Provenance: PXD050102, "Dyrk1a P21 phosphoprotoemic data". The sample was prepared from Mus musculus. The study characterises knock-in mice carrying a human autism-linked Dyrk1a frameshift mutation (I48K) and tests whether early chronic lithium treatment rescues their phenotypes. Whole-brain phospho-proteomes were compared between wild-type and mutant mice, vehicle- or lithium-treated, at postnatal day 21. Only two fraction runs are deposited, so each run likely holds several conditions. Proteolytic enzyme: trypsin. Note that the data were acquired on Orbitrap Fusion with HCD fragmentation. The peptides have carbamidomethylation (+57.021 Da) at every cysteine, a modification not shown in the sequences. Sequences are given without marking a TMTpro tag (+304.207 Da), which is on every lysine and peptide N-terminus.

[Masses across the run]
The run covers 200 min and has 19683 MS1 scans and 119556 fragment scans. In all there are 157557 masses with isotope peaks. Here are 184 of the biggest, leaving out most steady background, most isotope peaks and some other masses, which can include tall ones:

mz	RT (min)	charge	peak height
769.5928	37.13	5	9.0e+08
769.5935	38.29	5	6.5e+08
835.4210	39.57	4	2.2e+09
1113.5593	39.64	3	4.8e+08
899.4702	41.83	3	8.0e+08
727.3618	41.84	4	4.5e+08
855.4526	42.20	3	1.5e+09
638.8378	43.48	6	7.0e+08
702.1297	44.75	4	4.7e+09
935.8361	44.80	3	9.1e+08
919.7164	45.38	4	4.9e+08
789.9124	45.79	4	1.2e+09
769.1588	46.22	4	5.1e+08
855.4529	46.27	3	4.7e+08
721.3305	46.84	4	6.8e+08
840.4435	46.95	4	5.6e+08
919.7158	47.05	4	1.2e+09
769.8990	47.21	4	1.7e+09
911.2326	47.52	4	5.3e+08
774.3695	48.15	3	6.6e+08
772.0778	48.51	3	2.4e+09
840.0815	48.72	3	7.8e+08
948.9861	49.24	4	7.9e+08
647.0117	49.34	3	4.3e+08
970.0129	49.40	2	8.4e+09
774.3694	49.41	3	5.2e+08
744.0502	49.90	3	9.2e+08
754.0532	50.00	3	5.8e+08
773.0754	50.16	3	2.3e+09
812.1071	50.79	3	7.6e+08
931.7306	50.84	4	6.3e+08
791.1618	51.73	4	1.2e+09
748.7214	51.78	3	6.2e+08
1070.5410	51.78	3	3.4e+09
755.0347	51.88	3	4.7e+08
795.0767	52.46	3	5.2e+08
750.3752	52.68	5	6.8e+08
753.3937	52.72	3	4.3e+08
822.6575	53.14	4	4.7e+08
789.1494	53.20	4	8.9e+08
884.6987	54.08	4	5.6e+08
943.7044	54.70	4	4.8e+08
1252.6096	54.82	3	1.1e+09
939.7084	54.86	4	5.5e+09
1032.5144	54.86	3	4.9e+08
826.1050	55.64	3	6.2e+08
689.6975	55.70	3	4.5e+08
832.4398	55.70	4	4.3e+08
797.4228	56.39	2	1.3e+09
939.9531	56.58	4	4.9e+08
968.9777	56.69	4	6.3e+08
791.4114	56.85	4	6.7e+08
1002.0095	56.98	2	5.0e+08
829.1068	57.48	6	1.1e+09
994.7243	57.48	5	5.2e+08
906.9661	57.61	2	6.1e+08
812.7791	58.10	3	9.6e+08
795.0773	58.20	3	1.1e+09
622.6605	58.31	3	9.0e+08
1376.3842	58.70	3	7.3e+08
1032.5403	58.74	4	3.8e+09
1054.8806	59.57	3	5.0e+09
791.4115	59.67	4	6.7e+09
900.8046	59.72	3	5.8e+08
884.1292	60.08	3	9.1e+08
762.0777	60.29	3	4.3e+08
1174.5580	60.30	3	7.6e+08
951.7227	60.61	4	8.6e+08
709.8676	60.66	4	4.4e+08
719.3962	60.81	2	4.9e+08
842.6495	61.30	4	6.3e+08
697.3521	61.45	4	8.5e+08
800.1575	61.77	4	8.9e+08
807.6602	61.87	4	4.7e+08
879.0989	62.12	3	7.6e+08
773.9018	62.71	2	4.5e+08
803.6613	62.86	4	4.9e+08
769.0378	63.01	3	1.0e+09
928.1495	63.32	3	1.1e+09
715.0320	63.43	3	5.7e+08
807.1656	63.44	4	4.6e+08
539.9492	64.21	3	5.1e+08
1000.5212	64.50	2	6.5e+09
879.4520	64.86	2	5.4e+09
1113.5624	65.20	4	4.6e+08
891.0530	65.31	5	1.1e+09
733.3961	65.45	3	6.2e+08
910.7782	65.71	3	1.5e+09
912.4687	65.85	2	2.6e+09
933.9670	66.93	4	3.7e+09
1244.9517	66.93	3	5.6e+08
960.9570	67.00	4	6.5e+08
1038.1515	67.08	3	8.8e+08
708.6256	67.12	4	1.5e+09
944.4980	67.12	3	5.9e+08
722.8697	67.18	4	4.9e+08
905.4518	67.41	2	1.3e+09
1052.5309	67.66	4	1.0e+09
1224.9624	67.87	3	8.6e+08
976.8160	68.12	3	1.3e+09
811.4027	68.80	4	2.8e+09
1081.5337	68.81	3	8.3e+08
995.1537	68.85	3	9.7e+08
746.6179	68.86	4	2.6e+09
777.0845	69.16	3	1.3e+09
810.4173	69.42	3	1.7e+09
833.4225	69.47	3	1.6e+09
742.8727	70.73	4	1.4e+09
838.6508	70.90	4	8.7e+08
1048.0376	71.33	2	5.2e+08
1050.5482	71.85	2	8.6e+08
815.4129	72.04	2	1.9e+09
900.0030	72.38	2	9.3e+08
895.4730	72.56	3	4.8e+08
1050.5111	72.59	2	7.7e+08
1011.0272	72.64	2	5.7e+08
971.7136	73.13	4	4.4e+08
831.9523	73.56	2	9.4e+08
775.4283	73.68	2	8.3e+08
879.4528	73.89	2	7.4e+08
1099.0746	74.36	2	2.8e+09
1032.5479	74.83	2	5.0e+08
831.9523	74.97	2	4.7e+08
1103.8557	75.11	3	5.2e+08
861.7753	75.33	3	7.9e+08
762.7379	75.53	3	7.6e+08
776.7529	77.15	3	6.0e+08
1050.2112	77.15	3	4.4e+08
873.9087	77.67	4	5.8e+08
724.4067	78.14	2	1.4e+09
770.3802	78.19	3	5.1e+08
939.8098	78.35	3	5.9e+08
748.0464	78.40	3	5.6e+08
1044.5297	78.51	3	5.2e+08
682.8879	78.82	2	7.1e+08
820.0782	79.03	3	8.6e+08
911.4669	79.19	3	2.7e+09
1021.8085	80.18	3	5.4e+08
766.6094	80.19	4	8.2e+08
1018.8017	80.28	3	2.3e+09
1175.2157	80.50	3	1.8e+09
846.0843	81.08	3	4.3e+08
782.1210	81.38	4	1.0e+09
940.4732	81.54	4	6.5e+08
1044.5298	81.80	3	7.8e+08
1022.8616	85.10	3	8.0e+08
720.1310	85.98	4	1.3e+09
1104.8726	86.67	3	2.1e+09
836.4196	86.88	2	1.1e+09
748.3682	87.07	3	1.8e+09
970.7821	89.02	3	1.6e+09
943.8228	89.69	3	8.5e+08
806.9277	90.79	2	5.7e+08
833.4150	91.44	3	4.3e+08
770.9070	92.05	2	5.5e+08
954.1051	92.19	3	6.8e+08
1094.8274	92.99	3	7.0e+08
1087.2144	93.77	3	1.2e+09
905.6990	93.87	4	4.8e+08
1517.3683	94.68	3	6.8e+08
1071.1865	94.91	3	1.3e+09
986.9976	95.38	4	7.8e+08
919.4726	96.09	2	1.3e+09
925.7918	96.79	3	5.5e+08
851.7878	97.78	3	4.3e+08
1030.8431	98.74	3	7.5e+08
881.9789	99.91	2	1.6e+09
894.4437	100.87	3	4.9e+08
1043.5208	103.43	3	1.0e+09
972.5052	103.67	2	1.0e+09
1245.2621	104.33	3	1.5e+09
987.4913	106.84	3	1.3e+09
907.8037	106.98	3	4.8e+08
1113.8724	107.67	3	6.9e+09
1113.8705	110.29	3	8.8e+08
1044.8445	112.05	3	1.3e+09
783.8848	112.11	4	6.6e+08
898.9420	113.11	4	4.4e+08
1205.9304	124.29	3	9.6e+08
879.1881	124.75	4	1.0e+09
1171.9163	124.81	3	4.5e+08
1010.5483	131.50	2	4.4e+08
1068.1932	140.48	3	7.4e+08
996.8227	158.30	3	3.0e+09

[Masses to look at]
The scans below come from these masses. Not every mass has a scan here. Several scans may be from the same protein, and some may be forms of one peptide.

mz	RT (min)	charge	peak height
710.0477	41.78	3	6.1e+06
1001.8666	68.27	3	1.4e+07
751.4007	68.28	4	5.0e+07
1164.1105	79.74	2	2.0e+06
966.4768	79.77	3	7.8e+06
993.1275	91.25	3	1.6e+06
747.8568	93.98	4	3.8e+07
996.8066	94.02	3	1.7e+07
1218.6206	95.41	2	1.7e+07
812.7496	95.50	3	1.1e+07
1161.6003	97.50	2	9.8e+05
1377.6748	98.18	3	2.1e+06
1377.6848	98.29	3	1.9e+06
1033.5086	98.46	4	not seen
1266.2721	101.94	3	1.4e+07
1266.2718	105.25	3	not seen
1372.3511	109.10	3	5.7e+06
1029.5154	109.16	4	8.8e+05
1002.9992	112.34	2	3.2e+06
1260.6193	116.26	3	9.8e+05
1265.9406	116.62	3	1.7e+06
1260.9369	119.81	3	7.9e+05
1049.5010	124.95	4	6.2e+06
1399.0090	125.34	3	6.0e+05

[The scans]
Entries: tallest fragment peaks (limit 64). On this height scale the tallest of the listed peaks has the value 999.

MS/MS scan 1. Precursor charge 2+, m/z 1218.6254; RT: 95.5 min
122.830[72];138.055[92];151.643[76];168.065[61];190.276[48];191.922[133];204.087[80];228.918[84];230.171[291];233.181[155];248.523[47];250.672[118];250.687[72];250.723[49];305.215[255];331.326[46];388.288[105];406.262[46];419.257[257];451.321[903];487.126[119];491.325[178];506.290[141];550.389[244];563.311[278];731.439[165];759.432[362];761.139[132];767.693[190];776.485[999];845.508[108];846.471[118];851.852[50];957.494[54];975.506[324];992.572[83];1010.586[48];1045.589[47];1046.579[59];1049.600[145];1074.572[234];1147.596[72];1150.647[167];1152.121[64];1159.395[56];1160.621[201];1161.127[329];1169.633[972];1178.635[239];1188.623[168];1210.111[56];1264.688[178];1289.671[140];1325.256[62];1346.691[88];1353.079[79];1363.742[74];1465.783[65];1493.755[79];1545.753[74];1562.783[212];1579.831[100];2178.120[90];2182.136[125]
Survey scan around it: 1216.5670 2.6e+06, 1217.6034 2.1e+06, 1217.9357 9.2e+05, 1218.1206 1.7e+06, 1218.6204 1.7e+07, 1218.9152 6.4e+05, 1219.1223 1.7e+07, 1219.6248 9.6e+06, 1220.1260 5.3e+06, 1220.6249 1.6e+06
Top candidate: NSGPVSEVNTGFS[Phospho]PEVK (0.99)
Protein: Serine/arginine repetitive matrix protein 2 (Srrm2, Q8BTI8)
Assigned peaks:
305.215 cleaved tag
419.257 b1
451.321 y1
506.290 b2
550.389 y2
563.311 b3
731.439 a5
759.432 b5
776.485 y4
845.508 y5-H3PO4
846.471 b6
957.494 b7-H2O
975.506 b7
992.572 y6-H3PO4
1046.579 a8
1049.600 y7-H3PO4
1074.572 b8
1150.647 y8-H3PO4
1160.621 a9
1169.633 prec-H3PO4 2+
1188.623 b9
1210.111 prec-NH3 2+
1264.688 y9-H3PO4
1289.671 b10
1346.691 b11
1493.755 b12
1562.783 b13-H3PO4
1579.831 y12-H3PO4

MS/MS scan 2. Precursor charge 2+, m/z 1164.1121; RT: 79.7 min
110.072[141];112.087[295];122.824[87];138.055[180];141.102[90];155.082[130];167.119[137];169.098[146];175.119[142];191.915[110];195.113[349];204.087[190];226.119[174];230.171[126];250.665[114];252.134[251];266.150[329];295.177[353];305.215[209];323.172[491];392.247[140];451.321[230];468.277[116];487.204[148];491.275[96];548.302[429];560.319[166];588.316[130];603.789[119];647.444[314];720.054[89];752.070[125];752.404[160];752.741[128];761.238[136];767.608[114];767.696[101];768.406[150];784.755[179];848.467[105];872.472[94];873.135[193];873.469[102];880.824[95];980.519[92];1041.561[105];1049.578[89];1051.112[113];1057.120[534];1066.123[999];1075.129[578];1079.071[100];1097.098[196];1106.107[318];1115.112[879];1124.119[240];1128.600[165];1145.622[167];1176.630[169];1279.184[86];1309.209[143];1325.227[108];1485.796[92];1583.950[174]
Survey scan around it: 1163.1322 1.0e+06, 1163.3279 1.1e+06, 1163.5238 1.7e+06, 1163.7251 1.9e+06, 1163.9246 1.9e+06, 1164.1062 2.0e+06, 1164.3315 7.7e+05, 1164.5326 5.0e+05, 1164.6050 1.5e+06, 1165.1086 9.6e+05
Top candidate: SSS[Phospho]PVTELTARS[Phospho]PVK (0.75); alternatively SS[Phospho]SPVTELTARS[Phospho]PVK (0.05); alternatively SSS[Phospho]PVT[Phospho]ELTARSPVK (0.05)
Localization is not certain.
Protein: Serine/arginine repetitive matrix protein 2 (Srrm2, Q8BTI8)
Assigned peaks for the leading candidate:
112.087 R-NH3 immonium
305.215 cleaved tag
392.247 b1
451.321 y1
548.302 b3-H3PO4
647.444 y3
1041.561 y6
1115.112 prec-H3PO4 2+
1485.796 y10
1583.950 y12-H3PO4

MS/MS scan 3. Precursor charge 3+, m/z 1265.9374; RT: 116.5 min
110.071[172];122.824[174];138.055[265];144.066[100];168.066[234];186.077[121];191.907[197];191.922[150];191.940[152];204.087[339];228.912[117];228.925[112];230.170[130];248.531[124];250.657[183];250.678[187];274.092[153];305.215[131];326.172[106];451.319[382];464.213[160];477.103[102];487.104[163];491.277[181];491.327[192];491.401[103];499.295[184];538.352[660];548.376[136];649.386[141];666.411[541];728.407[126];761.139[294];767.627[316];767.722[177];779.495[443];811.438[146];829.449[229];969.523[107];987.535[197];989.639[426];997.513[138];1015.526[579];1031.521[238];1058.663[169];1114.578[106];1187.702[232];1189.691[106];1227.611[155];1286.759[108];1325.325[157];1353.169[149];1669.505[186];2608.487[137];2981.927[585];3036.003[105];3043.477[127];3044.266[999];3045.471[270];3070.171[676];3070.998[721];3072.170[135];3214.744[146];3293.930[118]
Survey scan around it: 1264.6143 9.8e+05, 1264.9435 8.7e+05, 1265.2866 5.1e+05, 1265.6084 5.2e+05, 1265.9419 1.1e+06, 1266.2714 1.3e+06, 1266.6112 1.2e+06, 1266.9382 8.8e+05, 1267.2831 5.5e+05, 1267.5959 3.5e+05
Top candidate: GHTQTWPDTSS[Phospho]PEVM[Oxidation]QTQVES[Phospho]PLLQSK (0.65); alternatively GHTQTWPDTS[Phospho]SPEVM[Oxidation]QTQVES[Phospho]PLLQSK (0.15); alternatively GHTQTWPDTSSPEVM[Oxidation]QT[Phospho]QVES[Phospho]PLLQSK (0.05); alternatively GHTQTWPDT[Phospho]SSPEVM[Oxidation]QTQVES[Phospho]PLLQSK (0.05)
Localization is not certain.
Protein: Serine/arginine repetitive matrix protein 2 (Srrm2, Q8BTI8)
Assigned peaks for the leading candidate:
110.071 H immonium
305.215 cleaved tag
326.172 internal PEV
451.319 y1
499.295 b2
538.352 y2
649.386 y3-NH3
666.411 y3
728.407 b4
779.495 y4
811.438 b5-H2O
829.449 b5
987.535 a6
989.639 y6
997.513 b6-H2O
1015.526 b6
1058.663 y7-H3PO4
1187.702 y8-H3PO4
1227.611 b8
1286.759 y9-H3PO4

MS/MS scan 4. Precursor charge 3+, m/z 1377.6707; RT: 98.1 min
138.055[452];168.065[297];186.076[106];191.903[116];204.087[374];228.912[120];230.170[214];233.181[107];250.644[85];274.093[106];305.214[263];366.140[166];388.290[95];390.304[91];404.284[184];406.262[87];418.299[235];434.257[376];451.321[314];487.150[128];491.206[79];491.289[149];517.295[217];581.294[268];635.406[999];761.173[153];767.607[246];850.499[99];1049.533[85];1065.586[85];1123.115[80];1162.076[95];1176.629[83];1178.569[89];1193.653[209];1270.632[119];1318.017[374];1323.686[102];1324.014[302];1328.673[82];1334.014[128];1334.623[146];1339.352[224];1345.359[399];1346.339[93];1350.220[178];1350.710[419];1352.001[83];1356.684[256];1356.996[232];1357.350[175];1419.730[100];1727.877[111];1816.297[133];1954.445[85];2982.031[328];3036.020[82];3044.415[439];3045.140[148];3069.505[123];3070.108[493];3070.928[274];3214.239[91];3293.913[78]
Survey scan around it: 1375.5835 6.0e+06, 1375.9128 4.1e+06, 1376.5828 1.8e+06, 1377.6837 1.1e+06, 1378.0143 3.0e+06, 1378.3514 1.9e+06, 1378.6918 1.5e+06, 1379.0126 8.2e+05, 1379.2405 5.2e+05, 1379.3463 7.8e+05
Top candidate: EM[Oxidation]PGSNIESS[Phospho]PEVEERPAVLSALDQSQSQPSK (0.70); alternatively EM[Oxidation]PGSNIES[Phospho]SPEVEERPAVLSALDQSQSQPSK (0.15)
Localization is not certain.
Protein: Serine/arginine repetitive matrix protein 2 (Srrm2, Q8BTI8)
Assigned peaks for the leading candidate:
305.214 cleaved tag
406.262 a1
434.257 b1
451.321 y1
517.295 b2-CH4SO
581.294 b2
635.406 y3
850.499 y5
1049.533 b7
1065.586 y7
1123.115 y18 2+
1176.629 y8-NH3
1178.569 b8
1193.653 y8
1334.623 b10-H3PO4
1350.220 y22 2+
1350.710 y22 2+ 13C

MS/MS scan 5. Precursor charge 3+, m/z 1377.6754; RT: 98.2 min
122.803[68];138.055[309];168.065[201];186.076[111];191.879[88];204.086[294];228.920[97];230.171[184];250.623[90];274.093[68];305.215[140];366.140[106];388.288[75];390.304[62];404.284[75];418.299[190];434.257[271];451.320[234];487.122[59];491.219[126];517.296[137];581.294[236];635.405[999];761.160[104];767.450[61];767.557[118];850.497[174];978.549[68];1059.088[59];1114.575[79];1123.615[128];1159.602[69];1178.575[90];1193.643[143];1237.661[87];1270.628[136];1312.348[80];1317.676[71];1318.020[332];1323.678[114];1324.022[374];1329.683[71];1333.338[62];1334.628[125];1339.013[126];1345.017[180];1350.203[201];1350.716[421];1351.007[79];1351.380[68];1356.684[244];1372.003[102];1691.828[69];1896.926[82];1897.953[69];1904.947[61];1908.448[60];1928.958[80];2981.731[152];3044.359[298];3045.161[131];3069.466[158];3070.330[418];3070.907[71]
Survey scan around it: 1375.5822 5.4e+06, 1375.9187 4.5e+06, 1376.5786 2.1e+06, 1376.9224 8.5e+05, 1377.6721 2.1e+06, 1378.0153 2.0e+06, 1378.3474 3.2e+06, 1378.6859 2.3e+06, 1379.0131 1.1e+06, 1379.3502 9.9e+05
Top candidate: EM[Oxidation]PGSNIESS[Phospho]PEVEERPAVLSALDQSQSQPSK (0.70); alternatively EM[Oxidation]PGSNIES[Phospho]SPEVEERPAVLSALDQSQSQPSK (0.10); alternatively EM[Oxidation]PGS[Phospho]NIESSPEVEERPAVLSALDQSQSQPSK (0.05)
Localization is not certain.
Protein: Serine/arginine repetitive matrix protein 2 (Srrm2, Q8BTI8)
Assigned peaks for the leading candidate:
305.215 cleaved tag
434.257 b1
451.320 y1
517.296 b2-CH4SO
581.294 b2
635.405 y3
850.497 y5
978.549 y6
1114.575 b8-CH4SO
1178.575 b8
1193.643 y8
1334.628 b10-H3PO4
1345.017 prec-H3PO4 3+
1350.203 y22 2+
1350.716 y22 2+ 13C
1372.003 prec-NH3 3+

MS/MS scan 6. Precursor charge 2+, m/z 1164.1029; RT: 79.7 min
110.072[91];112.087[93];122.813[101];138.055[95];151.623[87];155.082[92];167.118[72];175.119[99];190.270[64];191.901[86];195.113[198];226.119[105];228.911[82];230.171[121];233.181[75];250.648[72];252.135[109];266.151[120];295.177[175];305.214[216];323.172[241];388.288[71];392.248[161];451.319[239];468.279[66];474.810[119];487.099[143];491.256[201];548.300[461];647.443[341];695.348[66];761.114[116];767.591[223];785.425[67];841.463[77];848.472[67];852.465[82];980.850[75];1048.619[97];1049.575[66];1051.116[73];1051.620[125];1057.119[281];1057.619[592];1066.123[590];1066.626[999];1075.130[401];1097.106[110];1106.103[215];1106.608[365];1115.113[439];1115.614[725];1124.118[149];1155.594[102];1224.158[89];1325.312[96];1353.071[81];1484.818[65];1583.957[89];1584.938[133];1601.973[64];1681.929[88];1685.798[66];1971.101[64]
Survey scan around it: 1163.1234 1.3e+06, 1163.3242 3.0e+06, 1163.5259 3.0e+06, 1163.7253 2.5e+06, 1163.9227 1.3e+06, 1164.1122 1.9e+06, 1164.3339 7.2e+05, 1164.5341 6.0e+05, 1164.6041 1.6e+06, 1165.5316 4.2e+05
Top candidate: SSS[Phospho]PVTELTARS[Phospho]PVK (0.65); alternatively SSS[Phospho]PVT[Phospho]ELTARSPVK (0.15); alternatively SSS[Phospho]PVTELT[Phospho]ARSPVK (0.05)
Localization is not certain.
Protein: Serine/arginine repetitive matrix protein 2 (Srrm2, Q8BTI8)
Assigned peaks for the leading candidate:
112.087 R-NH3 immonium
305.214 cleaved tag
392.248 b1
451.319 y1
548.300 b3-H3PO4
647.443 y3
841.463 y12 2+
1115.113 prec-H3PO4 2+
1115.614 prec-H3PO4 2+ 13C
1155.594 prec-NH3 2+
1583.957 y12-H3PO4
1681.929 y12

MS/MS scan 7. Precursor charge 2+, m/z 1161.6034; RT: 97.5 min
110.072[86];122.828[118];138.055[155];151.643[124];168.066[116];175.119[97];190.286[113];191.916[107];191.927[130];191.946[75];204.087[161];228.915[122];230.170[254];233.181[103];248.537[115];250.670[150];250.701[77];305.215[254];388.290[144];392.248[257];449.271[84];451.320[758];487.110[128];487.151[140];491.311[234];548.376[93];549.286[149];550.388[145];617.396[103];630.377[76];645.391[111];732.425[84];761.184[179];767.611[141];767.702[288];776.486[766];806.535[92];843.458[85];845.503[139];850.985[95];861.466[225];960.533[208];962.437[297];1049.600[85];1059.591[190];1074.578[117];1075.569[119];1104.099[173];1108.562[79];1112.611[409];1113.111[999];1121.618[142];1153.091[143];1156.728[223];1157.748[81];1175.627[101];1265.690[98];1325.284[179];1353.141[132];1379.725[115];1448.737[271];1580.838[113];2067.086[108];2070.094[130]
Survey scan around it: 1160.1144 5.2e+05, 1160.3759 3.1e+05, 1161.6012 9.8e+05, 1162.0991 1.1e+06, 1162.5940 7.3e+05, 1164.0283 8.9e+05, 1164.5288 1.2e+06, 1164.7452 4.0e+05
Relative to scan 1, the neutral mass is about 114.04 Da lighter. The peaks in common include that scan's y1, y2 and y4. Shifted by that mass: that scan's b2 to 392.248 (b1 here), b3 to 449.271 (b2 here), b5 to 645.391 (b4 here), b6 to 732.425 (b5 here), b7 to 861.466 (b6 here).
Top candidate: SGPVSEVNTGFS[Phospho]PEVK (0.99)
Protein: Serine/arginine repetitive matrix protein 2 (Srrm2, Q8BTI8)
Assigned peaks:
305.215 cleaved tag
392.248 b1
449.271 b2
451.320 y1
550.388 y2
617.396 a4
645.391 b4
732.425 b5
776.486 y4
843.458 b6-H2O
845.503 y5-H3PO4
861.466 b6
960.533 b7
1049.600 y7-H3PO4
1074.578 b8
1112.611 prec-H3PO4 2+
1113.111 prec-H3PO4 2+ 13C
1153.091 prec-NH3 2+
1175.627 b9
1379.725 b11
1448.737 b12-H3PO4

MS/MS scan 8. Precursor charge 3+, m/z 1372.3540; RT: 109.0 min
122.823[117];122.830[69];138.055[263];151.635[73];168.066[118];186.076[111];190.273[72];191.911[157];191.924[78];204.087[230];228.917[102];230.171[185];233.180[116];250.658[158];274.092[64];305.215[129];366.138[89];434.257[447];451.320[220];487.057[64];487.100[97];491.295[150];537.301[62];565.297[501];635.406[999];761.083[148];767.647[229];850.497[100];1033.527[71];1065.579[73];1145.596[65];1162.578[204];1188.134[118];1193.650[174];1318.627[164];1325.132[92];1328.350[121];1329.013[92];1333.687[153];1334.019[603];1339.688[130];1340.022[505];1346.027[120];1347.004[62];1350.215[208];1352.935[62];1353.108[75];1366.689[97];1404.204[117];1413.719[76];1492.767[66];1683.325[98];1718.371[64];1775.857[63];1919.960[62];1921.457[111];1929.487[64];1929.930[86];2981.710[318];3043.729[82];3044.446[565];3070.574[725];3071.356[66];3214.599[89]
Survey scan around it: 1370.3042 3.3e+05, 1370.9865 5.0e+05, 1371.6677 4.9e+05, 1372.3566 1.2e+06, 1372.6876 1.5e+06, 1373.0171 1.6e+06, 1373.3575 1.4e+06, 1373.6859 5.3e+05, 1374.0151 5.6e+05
Top candidate: EMPGSNIESS[Phospho]PEVEERPAVLSALDQSQSQPSK (0.80); alternatively EMPGSNIES[Phospho]SPEVEERPAVLSALDQSQSQPSK (0.10)
Localization is not certain.
Protein: Serine/arginine repetitive matrix protein 2 (Srrm2, Q8BTI8)
Assigned peaks for the leading candidate:
305.215 cleaved tag
434.257 b1
451.320 y1
537.301 a2
565.297 b2
635.406 y3
850.497 y5
1033.527 b7
1065.579 y7
1162.578 b8
1193.650 y8
1318.627 b10-H3PO4
1339.688 prec-H3PO4 3+
1340.022 prec-H3PO4 3+ 13C
1350.215 y22 2+
1366.689 prec-NH3 3+
1404.204 b23 2+
1492.767 y11
1775.857 y30 2+

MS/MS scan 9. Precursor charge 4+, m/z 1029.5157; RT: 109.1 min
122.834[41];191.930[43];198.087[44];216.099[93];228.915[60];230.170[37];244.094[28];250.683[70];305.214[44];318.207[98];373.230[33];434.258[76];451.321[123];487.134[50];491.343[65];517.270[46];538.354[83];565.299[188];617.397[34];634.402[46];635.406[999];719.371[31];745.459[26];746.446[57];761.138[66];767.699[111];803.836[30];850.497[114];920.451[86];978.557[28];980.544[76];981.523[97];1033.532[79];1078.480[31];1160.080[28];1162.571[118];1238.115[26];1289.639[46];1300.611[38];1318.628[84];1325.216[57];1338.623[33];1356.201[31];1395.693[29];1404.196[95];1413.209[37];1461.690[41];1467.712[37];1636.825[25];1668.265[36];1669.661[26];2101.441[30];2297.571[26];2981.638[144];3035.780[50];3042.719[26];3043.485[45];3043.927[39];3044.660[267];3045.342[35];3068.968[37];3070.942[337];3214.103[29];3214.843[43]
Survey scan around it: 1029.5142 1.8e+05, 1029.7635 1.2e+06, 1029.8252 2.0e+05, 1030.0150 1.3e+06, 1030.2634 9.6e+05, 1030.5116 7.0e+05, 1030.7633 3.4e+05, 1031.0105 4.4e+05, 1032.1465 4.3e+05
Top candidate: EMPGSNIESS[Phospho]PEVEERPAVLSALDQSQSQPSK (0.65); alternatively EMPGSNIES[Phospho]SPEVEERPAVLSALDQSQSQPSK (0.20)
Localization is not certain.
Protein: Serine/arginine repetitive matrix protein 2 (Srrm2, Q8BTI8)
Assigned peaks for the leading candidate:
198.087 internal QS-H2O
216.099 internal QS
244.094 internal DQ
305.214 cleaved tag
318.207 y3 2+
373.230 y4-H2O 2+
434.258 b1
451.321 y1
538.354 y2
565.299 b2
617.397 y3-H2O
635.406 y3
719.371 b4
745.459 y4-H2O
746.446 y4-NH3
850.497 y5
920.451 b6
978.557 y6
980.544 y16 2+
1033.532 b7
1078.480 b16 2+
1162.571 b8
1318.628 b10-H3PO4
1338.623 b22-H2O 2+
1404.196 b23 2+
1461.690 b24 2+
1668.265 b28-NH3 2+

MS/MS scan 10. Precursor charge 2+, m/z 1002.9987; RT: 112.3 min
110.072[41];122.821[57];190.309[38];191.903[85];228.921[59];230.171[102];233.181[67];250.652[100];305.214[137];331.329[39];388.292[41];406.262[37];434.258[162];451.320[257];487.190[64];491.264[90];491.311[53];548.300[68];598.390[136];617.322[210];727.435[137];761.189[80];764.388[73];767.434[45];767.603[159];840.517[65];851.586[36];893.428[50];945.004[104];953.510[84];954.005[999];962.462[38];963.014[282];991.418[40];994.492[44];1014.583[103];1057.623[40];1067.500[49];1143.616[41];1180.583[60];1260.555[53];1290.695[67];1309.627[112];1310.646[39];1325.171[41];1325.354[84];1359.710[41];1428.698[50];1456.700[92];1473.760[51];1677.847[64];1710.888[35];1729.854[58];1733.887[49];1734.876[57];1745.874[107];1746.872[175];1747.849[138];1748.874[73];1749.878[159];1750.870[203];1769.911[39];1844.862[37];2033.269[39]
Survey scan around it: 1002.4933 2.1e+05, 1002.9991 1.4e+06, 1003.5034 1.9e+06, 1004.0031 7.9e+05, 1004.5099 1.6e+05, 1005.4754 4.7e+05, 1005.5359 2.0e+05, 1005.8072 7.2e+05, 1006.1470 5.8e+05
Top candidate: ENS[Phospho]FESSLEFK (0.99)
Protein: Serine/arginine repetitive matrix protein 2 (Srrm2, Q8BTI8)
Assigned peaks:
305.214 cleaved tag
406.262 a1
434.258 b1
451.320 y1
548.300 b2
598.390 y2
617.322 b3-H3PO4
727.435 y3
764.388 b4-H3PO4
840.517 y4
893.428 b5-H3PO4
954.005 prec-H3PO4 2+
991.418 b5
994.492 prec-NH3 2+
1014.583 y6
1067.500 b7-H3PO4
1143.616 y7
1180.583 b8-H3PO4
1260.555 b8-H2O
1290.695 y8
1309.627 b9-H3PO4
1359.710 y9-H3PO4
1456.700 b10-H3PO4
1473.760 y10-H3PO4

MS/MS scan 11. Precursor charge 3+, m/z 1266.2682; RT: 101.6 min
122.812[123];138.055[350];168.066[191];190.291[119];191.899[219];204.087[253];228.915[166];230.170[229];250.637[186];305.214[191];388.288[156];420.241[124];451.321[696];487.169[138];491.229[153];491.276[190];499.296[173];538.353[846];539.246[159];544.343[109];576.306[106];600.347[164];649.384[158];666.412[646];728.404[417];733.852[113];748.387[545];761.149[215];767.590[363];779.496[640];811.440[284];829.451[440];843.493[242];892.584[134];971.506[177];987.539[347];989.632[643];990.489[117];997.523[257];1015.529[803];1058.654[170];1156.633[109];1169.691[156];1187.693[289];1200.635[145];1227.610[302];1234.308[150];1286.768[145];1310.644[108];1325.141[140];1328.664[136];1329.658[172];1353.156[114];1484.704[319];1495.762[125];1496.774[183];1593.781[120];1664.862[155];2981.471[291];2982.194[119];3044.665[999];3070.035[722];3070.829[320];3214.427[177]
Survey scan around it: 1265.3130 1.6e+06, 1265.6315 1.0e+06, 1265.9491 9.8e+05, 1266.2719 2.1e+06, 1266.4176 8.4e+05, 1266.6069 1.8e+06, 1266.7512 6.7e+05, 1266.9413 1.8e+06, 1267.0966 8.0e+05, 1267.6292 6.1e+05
Top candidate: GHTQTWPDTSS[Phospho]PEVM[Oxidation]QTQVES[Phospho]PLLQSK isolated at M+1 (0.80); alternatively GHTQTWPDTS[Phospho]SPEVM[Oxidation]QTQVES[Phospho]PLLQSK isolated at M+1 (0.15)
Localization is not certain.
Protein: Serine/arginine repetitive matrix protein 2 (Srrm2, Q8BTI8)
Assigned peaks for the leading candidate:
305.214 cleaved tag
451.321 y1
491.229 internal S[Phospho]PLL
499.296 b2
538.353 y2
600.347 b3
649.384 y3-NH3
666.412 y3
728.404 b4
748.387 y10-NH3 2+
779.496 y4
811.440 b5-H2O
829.451 b5
892.584 y5
987.539 a6
989.632 y6
997.523 b6-H2O
1015.529 b6
1058.654 y7-H3PO4
1156.633 y7
1187.693 y8-H3PO4
1227.610 b8
1286.768 y9-H3PO4
1310.644 b9-H2O
1328.664 b9
1329.658 b9 13C
1484.704 b11-H3PO4

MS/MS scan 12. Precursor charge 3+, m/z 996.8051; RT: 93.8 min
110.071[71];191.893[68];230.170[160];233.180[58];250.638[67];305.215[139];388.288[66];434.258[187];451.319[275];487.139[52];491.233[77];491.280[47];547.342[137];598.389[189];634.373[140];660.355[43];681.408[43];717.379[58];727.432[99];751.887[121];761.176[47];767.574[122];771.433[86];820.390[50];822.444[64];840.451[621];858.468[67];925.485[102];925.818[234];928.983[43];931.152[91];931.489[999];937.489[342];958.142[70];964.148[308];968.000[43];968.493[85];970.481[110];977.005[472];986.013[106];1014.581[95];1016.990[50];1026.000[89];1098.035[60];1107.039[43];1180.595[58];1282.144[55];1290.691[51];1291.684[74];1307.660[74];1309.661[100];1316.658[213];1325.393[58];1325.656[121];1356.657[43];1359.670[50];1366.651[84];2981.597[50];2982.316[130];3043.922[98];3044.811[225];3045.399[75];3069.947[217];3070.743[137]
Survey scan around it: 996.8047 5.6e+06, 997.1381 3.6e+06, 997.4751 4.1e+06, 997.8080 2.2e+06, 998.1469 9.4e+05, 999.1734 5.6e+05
Against scan 10, the neutral mass is about 983.41 Da heavier. Shared peaks include scan 10's b1, y1, y2, y3, y6 and y8.
Top candidate: ELSHS[Phospho]PPRENS[Phospho]FESSLEFK (0.98)
Protein: Serine/arginine repetitive matrix protein 2 (Srrm2, Q8BTI8)
Assigned peaks:
110.071 H immonium
305.215 cleaved tag
434.258 b1
451.319 y1
547.342 b2
598.389 y2
634.373 b3
660.355 b9-H3PO4 2+
717.379 b10-H3PO4 2+
727.432 y3
771.433 b4
840.451 b5-H3PO4
964.148 prec-H3PO4 3+
977.005 y14-H3PO4 2+
1014.581 y6
1016.990 y14-H2O 2+
1026.000 y14 2+
1290.691 y8
1291.684 y8 13C

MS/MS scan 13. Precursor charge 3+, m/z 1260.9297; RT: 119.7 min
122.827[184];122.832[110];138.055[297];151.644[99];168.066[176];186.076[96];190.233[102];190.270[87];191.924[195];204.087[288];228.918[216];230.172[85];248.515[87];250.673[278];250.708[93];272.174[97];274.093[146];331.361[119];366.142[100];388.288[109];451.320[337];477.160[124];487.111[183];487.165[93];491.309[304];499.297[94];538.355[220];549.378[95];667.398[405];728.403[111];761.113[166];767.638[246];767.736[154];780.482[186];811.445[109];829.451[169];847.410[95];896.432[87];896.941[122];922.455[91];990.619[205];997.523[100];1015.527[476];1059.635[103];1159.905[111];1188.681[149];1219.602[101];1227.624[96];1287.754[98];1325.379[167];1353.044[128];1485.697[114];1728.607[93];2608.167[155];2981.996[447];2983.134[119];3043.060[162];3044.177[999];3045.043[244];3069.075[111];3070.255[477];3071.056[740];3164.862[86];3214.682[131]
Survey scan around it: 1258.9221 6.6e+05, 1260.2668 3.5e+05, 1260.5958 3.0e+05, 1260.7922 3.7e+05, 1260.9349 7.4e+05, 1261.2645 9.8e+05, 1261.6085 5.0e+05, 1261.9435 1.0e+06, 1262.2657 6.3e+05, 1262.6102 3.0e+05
Top candidate: GHTQTWPDTSSPEVMQT[Phospho]QVES[Phospho]PLLQ[Deamidated]SK (0.90)
Protein: Serine/arginine repetitive matrix protein 2 (Srrm2, Q8BTI8)
Assigned peaks:
451.320 y1
499.297 b2
538.355 y2
667.398 y3
728.403 b4
780.482 y4
811.445 b5-H2O
829.451 b5
990.619 y6
997.523 b6-H2O
1015.527 b6
1059.635 y7-H3PO4
1188.681 y8-H3PO4
1287.754 y9-H3PO4
1485.697 b11-NH3

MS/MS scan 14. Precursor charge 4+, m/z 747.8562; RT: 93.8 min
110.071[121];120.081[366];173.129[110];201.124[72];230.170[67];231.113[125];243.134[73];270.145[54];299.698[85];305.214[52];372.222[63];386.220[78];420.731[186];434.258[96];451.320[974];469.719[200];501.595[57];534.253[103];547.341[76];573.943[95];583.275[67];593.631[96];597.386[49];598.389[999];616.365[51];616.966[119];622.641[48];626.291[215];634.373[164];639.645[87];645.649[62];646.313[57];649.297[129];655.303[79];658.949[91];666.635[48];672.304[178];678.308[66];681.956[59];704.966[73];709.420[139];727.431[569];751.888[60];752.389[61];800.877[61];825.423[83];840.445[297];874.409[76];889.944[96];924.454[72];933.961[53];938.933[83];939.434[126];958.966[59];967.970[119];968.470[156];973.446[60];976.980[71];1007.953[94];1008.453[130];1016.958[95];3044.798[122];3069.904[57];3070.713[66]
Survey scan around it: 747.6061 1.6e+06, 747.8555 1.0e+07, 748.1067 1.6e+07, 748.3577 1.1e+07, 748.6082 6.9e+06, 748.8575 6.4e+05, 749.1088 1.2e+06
The same neutral mass as scan 12, at another charge and at about the same time. Shared peaks include scan 12's b1, b2, b3, y1, y2 and y3.
Top candidate: ELSHS[Phospho]PPRENS[Phospho]FESSLEFK (0.99)
Protein: Serine/arginine repetitive matrix protein 2 (Srrm2, Q8BTI8)
Assigned peaks:
110.071 H immonium
120.081 F immonium
173.129 internal LS-CO
201.124 internal LS
243.134 internal LE
299.698 y2 2+
305.214 cleaved tag
386.220 b4 2+
420.731 b5-H3PO4 2+
434.258 b1
451.320 y1
469.719 b5 2+
547.341 b2
598.389 y2
616.365 b3-H2O
634.373 b3
658.949 b13 3+
709.420 y3-H2O
727.431 y3
800.877 b11-H3PO4 2+
874.409 b12-H3PO4 2+
938.933 b13-H3PO4 2+
939.434 b13-H3PO4 2+ 13C
968.470 y13-H2O 2+

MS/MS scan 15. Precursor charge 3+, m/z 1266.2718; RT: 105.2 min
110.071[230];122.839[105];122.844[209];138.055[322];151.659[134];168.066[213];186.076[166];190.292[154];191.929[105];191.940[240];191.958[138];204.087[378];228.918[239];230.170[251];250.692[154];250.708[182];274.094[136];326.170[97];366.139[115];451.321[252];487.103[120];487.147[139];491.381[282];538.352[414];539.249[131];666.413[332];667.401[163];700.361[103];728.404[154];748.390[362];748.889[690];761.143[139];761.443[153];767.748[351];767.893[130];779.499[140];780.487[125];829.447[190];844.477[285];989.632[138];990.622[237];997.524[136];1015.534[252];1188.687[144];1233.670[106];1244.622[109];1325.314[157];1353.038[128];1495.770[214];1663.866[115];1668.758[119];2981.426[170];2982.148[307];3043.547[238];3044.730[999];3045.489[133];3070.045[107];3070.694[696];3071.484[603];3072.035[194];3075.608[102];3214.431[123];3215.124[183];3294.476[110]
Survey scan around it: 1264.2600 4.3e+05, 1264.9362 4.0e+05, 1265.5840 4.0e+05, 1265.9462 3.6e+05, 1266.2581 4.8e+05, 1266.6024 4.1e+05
Top candidate: GHTQTWPDTSS[Phospho]PEVM[Oxidation]QTQVES[Phospho]PLLQSK isolated at M+1 (0.50); alternatively GHTQTWPDTS[Phospho]SPEVM[Oxidation]QTQVES[Phospho]PLLQSK isolated at M+1 (0.15); alternatively GHTQTWPDT[Phospho]SSPEVM[Oxidation]QTQVES[Phospho]PLLQSK isolated at M+1 (0.05); alternatively GHTQTWPDTSSPEVM[Oxidation]QT[Phospho]QVES[Phospho]PLLQSK isolated at M+1 (0.05)
Localization is not certain.
Protein: Serine/arginine repetitive matrix protein 2 (Srrm2, Q8BTI8), if the peptide is right
Assigned peaks for the leading candidate:
110.071 H immonium
326.170 internal PEV
451.321 y1
538.352 y2
666.413 y3
728.404 b4
748.390 y10-NH3 2+
748.889 y10-NH3 2+ 13C
779.499 y4
829.447 b5
989.632 y6
997.524 b6-H2O
1015.534 b6
1495.770 y10-NH3

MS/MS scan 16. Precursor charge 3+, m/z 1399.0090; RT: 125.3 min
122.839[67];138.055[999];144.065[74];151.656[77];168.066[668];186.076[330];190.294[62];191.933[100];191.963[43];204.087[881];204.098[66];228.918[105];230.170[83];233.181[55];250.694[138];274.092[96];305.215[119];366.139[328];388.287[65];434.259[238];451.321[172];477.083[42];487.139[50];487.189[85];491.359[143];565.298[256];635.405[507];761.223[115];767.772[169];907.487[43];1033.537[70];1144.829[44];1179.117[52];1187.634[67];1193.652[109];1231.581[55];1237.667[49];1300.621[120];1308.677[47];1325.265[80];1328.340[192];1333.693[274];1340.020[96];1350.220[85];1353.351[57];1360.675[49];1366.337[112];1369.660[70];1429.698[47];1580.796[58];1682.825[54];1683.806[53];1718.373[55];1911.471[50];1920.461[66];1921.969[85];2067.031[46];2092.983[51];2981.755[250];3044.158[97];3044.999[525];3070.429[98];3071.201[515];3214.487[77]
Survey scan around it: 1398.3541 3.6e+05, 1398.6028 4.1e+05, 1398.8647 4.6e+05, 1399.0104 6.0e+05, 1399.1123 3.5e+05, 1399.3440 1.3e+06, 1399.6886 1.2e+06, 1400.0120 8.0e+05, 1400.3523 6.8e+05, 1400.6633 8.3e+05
Top candidate: EMPGSNIES[Phospho]S[Phospho]PEVEERPAVLSALDQSQSQPSK (0.70); alternatively EMPGS[Phospho]NIESS[Phospho]PEVEERPAVLSALDQSQSQPSK (0.20)
Localization is not certain.
Protein: Serine/arginine repetitive matrix protein 2 (Srrm2, Q8BTI8)
Assigned peaks for the leading candidate:
305.215 cleaved tag
434.259 b1
451.321 y1
565.298 b2
635.405 y3
1033.537 b7
1179.117 y19-NH3 2+
1187.634 y19 2+
1193.652 y8
1308.677 y9
1350.220 y22 2+
1366.337 prec-H3PO4 3+

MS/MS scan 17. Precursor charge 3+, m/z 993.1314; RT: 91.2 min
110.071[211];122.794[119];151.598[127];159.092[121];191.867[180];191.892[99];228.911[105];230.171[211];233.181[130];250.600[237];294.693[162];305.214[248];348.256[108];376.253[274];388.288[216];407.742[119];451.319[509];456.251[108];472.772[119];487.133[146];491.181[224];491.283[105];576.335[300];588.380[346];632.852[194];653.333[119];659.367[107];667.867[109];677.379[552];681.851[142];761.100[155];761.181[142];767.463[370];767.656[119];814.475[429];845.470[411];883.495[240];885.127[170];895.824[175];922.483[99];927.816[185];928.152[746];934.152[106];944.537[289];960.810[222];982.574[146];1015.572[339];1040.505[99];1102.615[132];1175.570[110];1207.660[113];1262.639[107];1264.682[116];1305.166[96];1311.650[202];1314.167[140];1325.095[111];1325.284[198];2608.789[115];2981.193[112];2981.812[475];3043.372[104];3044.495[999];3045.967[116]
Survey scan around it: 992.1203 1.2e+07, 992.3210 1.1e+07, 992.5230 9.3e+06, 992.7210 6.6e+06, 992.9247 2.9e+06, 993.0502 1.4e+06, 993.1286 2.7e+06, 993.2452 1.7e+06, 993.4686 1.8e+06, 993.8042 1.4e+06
Top candidate: AAETPAVASCWS[Phospho]GPQVS[Phospho]PEHK (0.99)
Protein: Serine/arginine repetitive matrix protein 2 (Srrm2, Q8BTI8)
Assigned peaks:
110.071 H immonium
159.092 W immonium
294.693 y2 2+
305.214 cleaved tag
348.256 a1
376.253 b1
407.742 y4 2+
451.319 y1
576.335 b3
588.380 y2
632.852 y9-H3PO4 2+
653.333 y8 2+
659.367 b4-H2O
677.379 b4
681.851 y9 2+
814.475 y4
845.470 b6
883.495 y5-H3PO4
944.537 b7
982.574 y6-H3PO4
1015.572 b8
1102.615 b9
1262.639 b10

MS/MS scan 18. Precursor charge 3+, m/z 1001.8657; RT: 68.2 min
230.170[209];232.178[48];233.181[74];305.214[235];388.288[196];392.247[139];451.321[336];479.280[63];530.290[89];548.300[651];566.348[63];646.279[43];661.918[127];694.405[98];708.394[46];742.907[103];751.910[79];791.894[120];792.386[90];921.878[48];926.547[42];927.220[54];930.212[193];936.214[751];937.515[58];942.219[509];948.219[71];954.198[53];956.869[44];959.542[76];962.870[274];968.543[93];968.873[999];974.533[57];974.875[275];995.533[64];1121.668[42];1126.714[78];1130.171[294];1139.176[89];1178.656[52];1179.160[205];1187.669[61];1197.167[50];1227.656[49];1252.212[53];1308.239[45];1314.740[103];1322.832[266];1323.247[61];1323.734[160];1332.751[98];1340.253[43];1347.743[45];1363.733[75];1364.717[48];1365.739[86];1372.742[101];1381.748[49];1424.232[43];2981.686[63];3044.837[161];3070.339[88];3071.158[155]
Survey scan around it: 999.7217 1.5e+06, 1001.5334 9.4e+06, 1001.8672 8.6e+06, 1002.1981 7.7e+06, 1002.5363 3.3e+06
Top candidate: SSS[Phospho]PVTELTARS[Phospho]PVKQDK isolated at M+1 (0.95)
Protein: Serine/arginine repetitive matrix protein 2 (Srrm2, Q8BTI8)
Assigned peaks:
305.214 cleaved tag
392.247 b1
451.321 y1
479.280 b2
548.300 b3-H3PO4
566.348 y2
646.279 b3
661.918 y6 2+
694.405 y3
708.394 b11-H3PO4 2+
791.894 b12-H3PO4 2+
968.873 prec-H3PO4 3+
995.533 prec-H2O 3+
1126.714 y4
1130.171 y15-H3PO4 2+
1179.160 y15 2+
1227.656 b17-H3PO4 2+
1322.832 y6

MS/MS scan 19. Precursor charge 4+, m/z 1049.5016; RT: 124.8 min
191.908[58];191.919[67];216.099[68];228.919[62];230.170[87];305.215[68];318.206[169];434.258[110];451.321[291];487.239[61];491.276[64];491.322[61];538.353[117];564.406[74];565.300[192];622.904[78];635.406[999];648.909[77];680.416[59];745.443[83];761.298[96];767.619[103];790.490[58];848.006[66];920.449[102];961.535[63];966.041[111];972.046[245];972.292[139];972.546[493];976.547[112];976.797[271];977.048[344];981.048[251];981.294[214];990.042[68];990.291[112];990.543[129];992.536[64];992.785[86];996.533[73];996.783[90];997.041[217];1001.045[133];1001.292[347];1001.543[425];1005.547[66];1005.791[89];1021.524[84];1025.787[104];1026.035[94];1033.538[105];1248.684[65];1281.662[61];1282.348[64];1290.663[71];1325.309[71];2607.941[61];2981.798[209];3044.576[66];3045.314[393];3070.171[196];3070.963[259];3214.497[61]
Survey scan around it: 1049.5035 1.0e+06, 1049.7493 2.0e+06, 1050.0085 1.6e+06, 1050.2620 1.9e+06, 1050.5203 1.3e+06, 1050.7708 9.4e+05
Top candidate: EMPGSNIESS[Phospho]PEVEERPAVLSALDQS[Phospho]QSQPSK (0.40); alternatively EMPGSNIES[Phospho]S[Phospho]PEVEERPAVLSALDQSQSQPSK (0.10); alternatively EMPGSNIES[Phospho]SPEVEERPAVLSALDQS[Phospho]QSQPSK (0.10); alternatively EMPGSNIESSPEVEERPAVLS[Phospho]ALDQS[Phospho]QSQPSK (0.10)
Localization is not certain.
Protein: Serine/arginine repetitive matrix protein 2 (Srrm2, Q8BTI8), if the peptide is right
Assigned peaks for the leading candidate:
305.215 cleaved tag
318.206 y3 2+
434.258 b1
451.321 y1
538.353 y2
565.300 b2
635.406 y3
920.449 b6
961.535 y6-NH3
1033.538 b7
1290.663 y9-H3PO4

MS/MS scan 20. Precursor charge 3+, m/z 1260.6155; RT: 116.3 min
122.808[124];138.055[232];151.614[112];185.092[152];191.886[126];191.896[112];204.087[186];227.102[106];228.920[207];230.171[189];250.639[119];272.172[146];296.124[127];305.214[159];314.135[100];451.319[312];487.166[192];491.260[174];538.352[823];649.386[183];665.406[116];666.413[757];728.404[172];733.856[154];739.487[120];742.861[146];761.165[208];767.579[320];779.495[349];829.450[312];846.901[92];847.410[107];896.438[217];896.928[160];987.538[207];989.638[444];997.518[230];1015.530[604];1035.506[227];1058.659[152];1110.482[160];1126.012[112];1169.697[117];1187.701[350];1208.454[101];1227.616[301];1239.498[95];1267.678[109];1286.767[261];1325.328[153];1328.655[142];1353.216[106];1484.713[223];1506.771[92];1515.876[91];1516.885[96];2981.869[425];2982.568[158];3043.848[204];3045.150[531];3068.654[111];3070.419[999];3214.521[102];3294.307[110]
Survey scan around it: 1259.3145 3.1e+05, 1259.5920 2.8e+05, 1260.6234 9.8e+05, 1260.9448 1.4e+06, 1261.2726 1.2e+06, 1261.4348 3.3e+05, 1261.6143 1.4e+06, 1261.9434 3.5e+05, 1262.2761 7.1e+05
Compared with scan 13, the neutral mass is about 0.94 Da lighter. The peaks in common include scan 13's b4, b5, b6, y1 and y2.
Top candidate: GHTQTWPDTSS[Phospho]PEVMQTQVES[Phospho]PLLQSK (0.75); alternatively GHTQTWPDTS[Phospho]SPEVMQTQVES[Phospho]PLLQSK (0.15)
Localization is not certain.
Protein: Serine/arginine repetitive matrix protein 2 (Srrm2, Q8BTI8)
Assigned peaks for the leading candidate:
227.102 internal PE
296.124 internal PDT-H2O
305.214 cleaved tag
314.135 internal PDT
451.319 y1
538.352 y2
649.386 y3-NH3
666.413 y3
728.404 b4
742.861 b11-H3PO4 2+
779.495 y4
829.450 b5
987.538 a6
989.638 y6
997.518 b6-H2O
1015.530 b6
1058.659 y7-H3PO4
1187.701 y8-H3PO4
1227.616 b8
1267.678 y8-H2O
1286.767 y9-H3PO4
1328.655 b9
1484.713 b11-H3PO4
1515.876 y11-H3PO4
1516.885 y11-H3PO4 13C

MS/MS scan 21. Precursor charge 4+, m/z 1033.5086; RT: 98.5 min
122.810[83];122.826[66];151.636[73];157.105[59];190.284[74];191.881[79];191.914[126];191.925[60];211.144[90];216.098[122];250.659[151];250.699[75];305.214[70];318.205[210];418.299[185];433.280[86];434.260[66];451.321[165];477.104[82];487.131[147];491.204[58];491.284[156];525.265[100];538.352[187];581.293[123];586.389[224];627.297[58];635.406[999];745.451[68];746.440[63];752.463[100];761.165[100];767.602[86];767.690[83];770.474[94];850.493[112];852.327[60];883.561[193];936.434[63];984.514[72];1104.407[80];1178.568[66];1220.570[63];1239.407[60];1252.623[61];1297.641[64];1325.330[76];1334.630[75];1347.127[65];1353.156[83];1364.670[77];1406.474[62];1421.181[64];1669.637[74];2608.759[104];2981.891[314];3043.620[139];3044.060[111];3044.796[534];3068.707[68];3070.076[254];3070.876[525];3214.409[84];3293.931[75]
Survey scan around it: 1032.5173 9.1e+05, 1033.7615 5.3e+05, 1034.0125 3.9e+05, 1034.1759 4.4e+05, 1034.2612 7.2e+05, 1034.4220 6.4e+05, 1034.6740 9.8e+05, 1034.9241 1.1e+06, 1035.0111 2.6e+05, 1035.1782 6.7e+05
Top candidate: EM[Oxidation]PGSNIESS[Phospho]PEVEERPAVLSALDQSQSQPSK (0.50); alternatively EM[Oxidation]PGSNIES[Phospho]SPEVEERPAVLSALDQSQSQPSK (0.15); alternatively EM[Oxidation]PGSNIESSPEVEERPAVLSALDQS[Phospho]QSQPSK (0.10); alternatively EM[Oxidation]PGSNIESSPEVEERPAVLS[Phospho]ALDQSQSQPSK (0.10)
Localization is not certain.
Protein: Serine/arginine repetitive matrix protein 2 (Srrm2, Q8BTI8)
Assigned peaks for the leading candidate:
305.214 cleaved tag
318.205 y3 2+
434.260 b1
451.321 y1
538.352 y2
581.293 b2
635.406 y3
745.451 y4-H2O
746.440 y4-NH3
850.493 y5
936.434 b6
1178.568 b8
1334.630 b10-H3PO4
1347.127 b22-NH3 2+

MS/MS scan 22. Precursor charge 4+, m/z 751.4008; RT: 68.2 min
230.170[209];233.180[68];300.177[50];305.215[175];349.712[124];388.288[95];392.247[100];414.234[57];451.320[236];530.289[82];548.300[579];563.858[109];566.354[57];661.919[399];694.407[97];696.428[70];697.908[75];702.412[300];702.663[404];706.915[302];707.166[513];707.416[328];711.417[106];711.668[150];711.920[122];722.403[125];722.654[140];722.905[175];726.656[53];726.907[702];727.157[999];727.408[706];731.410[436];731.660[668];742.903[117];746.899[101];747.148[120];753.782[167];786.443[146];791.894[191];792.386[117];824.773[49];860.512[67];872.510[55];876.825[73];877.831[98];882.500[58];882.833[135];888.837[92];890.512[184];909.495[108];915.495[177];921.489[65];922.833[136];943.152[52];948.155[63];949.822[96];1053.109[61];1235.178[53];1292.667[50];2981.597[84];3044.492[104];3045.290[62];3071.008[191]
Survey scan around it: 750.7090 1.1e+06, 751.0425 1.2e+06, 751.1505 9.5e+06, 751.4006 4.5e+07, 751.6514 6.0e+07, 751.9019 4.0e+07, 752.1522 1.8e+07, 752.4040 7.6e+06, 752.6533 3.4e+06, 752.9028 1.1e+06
Top candidate: SSS[Phospho]PVTELTARS[Phospho]PVKQDK (0.80); alternatively SS[Phospho]SPVTELTARS[Phospho]PVKQDK (0.15)
Localization is not certain.
Protein: Serine/arginine repetitive matrix protein 2 (Srrm2, Q8BTI8)
Assigned peaks for the leading candidate:
305.215 cleaved tag
392.247 b1
451.320 y1
548.300 b3-H3PO4
563.858 y4 2+
661.919 y6 2+
694.407 y3
696.428 y7-H3PO4 2+
726.907 prec-H3PO4 4+
727.157 prec-H3PO4 4+ 13C
727.408 prec-H3PO4 4+ 13C2
746.899 prec-H2O 4+
747.148 prec-NH3 4+
786.443 y15 3+
791.894 b12-H3PO4 2+

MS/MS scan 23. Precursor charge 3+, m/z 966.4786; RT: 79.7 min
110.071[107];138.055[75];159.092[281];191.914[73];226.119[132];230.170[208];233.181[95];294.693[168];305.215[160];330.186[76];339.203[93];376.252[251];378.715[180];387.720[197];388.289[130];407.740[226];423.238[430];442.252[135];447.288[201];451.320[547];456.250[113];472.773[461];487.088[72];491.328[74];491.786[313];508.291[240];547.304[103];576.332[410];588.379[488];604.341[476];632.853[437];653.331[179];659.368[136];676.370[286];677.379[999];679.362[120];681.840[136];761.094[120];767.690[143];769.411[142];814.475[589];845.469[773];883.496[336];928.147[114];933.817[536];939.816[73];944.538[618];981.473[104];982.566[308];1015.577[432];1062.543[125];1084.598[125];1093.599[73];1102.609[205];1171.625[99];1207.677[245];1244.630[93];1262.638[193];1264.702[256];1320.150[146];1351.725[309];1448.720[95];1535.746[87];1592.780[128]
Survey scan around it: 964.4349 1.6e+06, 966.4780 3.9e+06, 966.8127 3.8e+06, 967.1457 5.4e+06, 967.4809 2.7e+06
Relative to scan 17, this peptide measures about 79.96 Da lighter. Shared peaks include scan 17's b10, y1, y2, y2 2+, y4, y4 2+, y8 2+ and y9 2+.
Top candidate: AAETPAVASCWSGPQVS[Phospho]PEHK (0.99)
Protein: Serine/arginine repetitive matrix protein 2 (Srrm2, Q8BTI8)
Assigned peaks:
110.071 H immonium
159.092 W immonium
226.119 internal PQ
294.693 y2 2+
305.215 cleaved tag
339.203 internal PAVA
376.252 b1
407.740 y4 2+
442.252 y5-H3PO4 2+
447.288 b2
451.320 y1
491.786 y6-H3PO4 2+
576.332 b3
588.379 y2
604.341 y8-H3PO4 2+
632.853 y9-H3PO4 2+
653.331 y8 2+
659.368 b4-H2O
676.370 y10-H3PO4 2+
677.379 b4
681.840 y9 2+
769.411 y11-H3PO4 2+
814.475 y4
845.469 b6
883.496 y5-H3PO4
933.817 prec-H3PO4 3+
944.538 b7
981.473 y5
982.566 y6-H3PO4
1015.577 b8
1084.598 b9-H2O
1102.609 b9
1207.677 y8-H3PO4
1244.630 b10-H2O
1262.638 b10
1264.702 y9-H3PO4
1351.725 y10-H3PO4
1448.720 b11
1535.746 b12
1592.780 b13

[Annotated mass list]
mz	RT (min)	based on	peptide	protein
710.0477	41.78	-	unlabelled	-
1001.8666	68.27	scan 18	SSS[Phospho]PVTELTARS[Phospho]PVKQDK isolated at M+1	Srrm2
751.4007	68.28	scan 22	SSS[Phospho]PVTELTARS[Phospho]PVKQDK (site uncertain)	Srrm2
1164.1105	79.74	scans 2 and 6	SSS[Phospho]PVTELTARS[Phospho]PVK (site uncertain)	Srrm2
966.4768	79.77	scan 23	AAETPAVASCWSGPQVS[Phospho]PEHK	Srrm2
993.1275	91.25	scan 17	AAETPAVASCWS[Phospho]GPQVS[Phospho]PEHK	Srrm2
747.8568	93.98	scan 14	ELSHS[Phospho]PPRENS[Phospho]FESSLEFK	Srrm2
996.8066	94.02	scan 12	ELSHS[Phospho]PPRENS[Phospho]FESSLEFK	Srrm2
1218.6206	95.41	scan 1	NSGPVSEVNTGFS[Phospho]PEVK	Srrm2
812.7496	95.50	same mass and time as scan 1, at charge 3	NSGPVSEVNTGFS[Phospho]PEVK	Srrm2
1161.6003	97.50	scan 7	SGPVSEVNTGFS[Phospho]PEVK	Srrm2
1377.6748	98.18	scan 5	EM[Oxidation]PGSNIESS[Phospho]PEVEERPAVLSALDQSQSQPSK (site uncertain)	Srrm2
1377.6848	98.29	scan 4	EM[Oxidation]PGSNIESS[Phospho]PEVEERPAVLSALDQSQSQPSK (site uncertain)	Srrm2
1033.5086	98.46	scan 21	EM[Oxidation]PGSNIESS[Phospho]PEVEERPAVLSALDQSQSQPSK (site uncertain)	Srrm2
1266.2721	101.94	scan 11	GHTQTWPDTSS[Phospho]PEVM[Oxidation]QTQVES[Phospho]PLLQSK isolated at M+1 (site uncertain)	Srrm2
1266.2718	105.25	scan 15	GHTQTWPDTSS[Phospho]PEVM[Oxidation]QTQVES[Phospho]PLLQSK isolated at M+1 (uncertain)	Srrm2, if the peptide is right
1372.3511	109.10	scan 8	EMPGSNIESS[Phospho]PEVEERPAVLSALDQSQSQPSK (site uncertain)	Srrm2
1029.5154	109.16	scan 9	EMPGSNIESS[Phospho]PEVEERPAVLSALDQSQSQPSK (site uncertain)	Srrm2
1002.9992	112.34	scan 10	ENS[Phospho]FESSLEFK	Srrm2
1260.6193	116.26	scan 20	GHTQTWPDTSS[Phospho]PEVMQTQVES[Phospho]PLLQSK (site uncertain)	Srrm2
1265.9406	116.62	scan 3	GHTQTWPDTSS[Phospho]PEVM[Oxidation]QTQVES[Phospho]PLLQSK (site uncertain)	Srrm2
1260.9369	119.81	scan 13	GHTQTWPDTSSPEVMQT[Phospho]QVES[Phospho]PLLQ[Deamidated]SK	Srrm2
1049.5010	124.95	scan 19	EMPGSNIESS[Phospho]PEVEERPAVLSALDQS[Phospho]QSQPSK (only a guess)	Srrm2, if the peptide is right
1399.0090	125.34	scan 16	EMPGSNIES[Phospho]S[Phospho]PEVEERPAVLSALDQSQSQPSK (site uncertain)	Srrm2

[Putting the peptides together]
- Scans 1, 2, 3, 4, 5, 6, 7, 8, 9, 10, 11, 12, 13, 14, 16, 17, 18, 20, 21, 22 and 23: 9 peptides of Serine/arginine repetitive matrix protein 2 (Srrm2, Q8BTI8). These scans cover residues 1028-1054, 1066-1083 and 1221-1309 of its 2703 residues. Scans 15 and 19 may belong here too.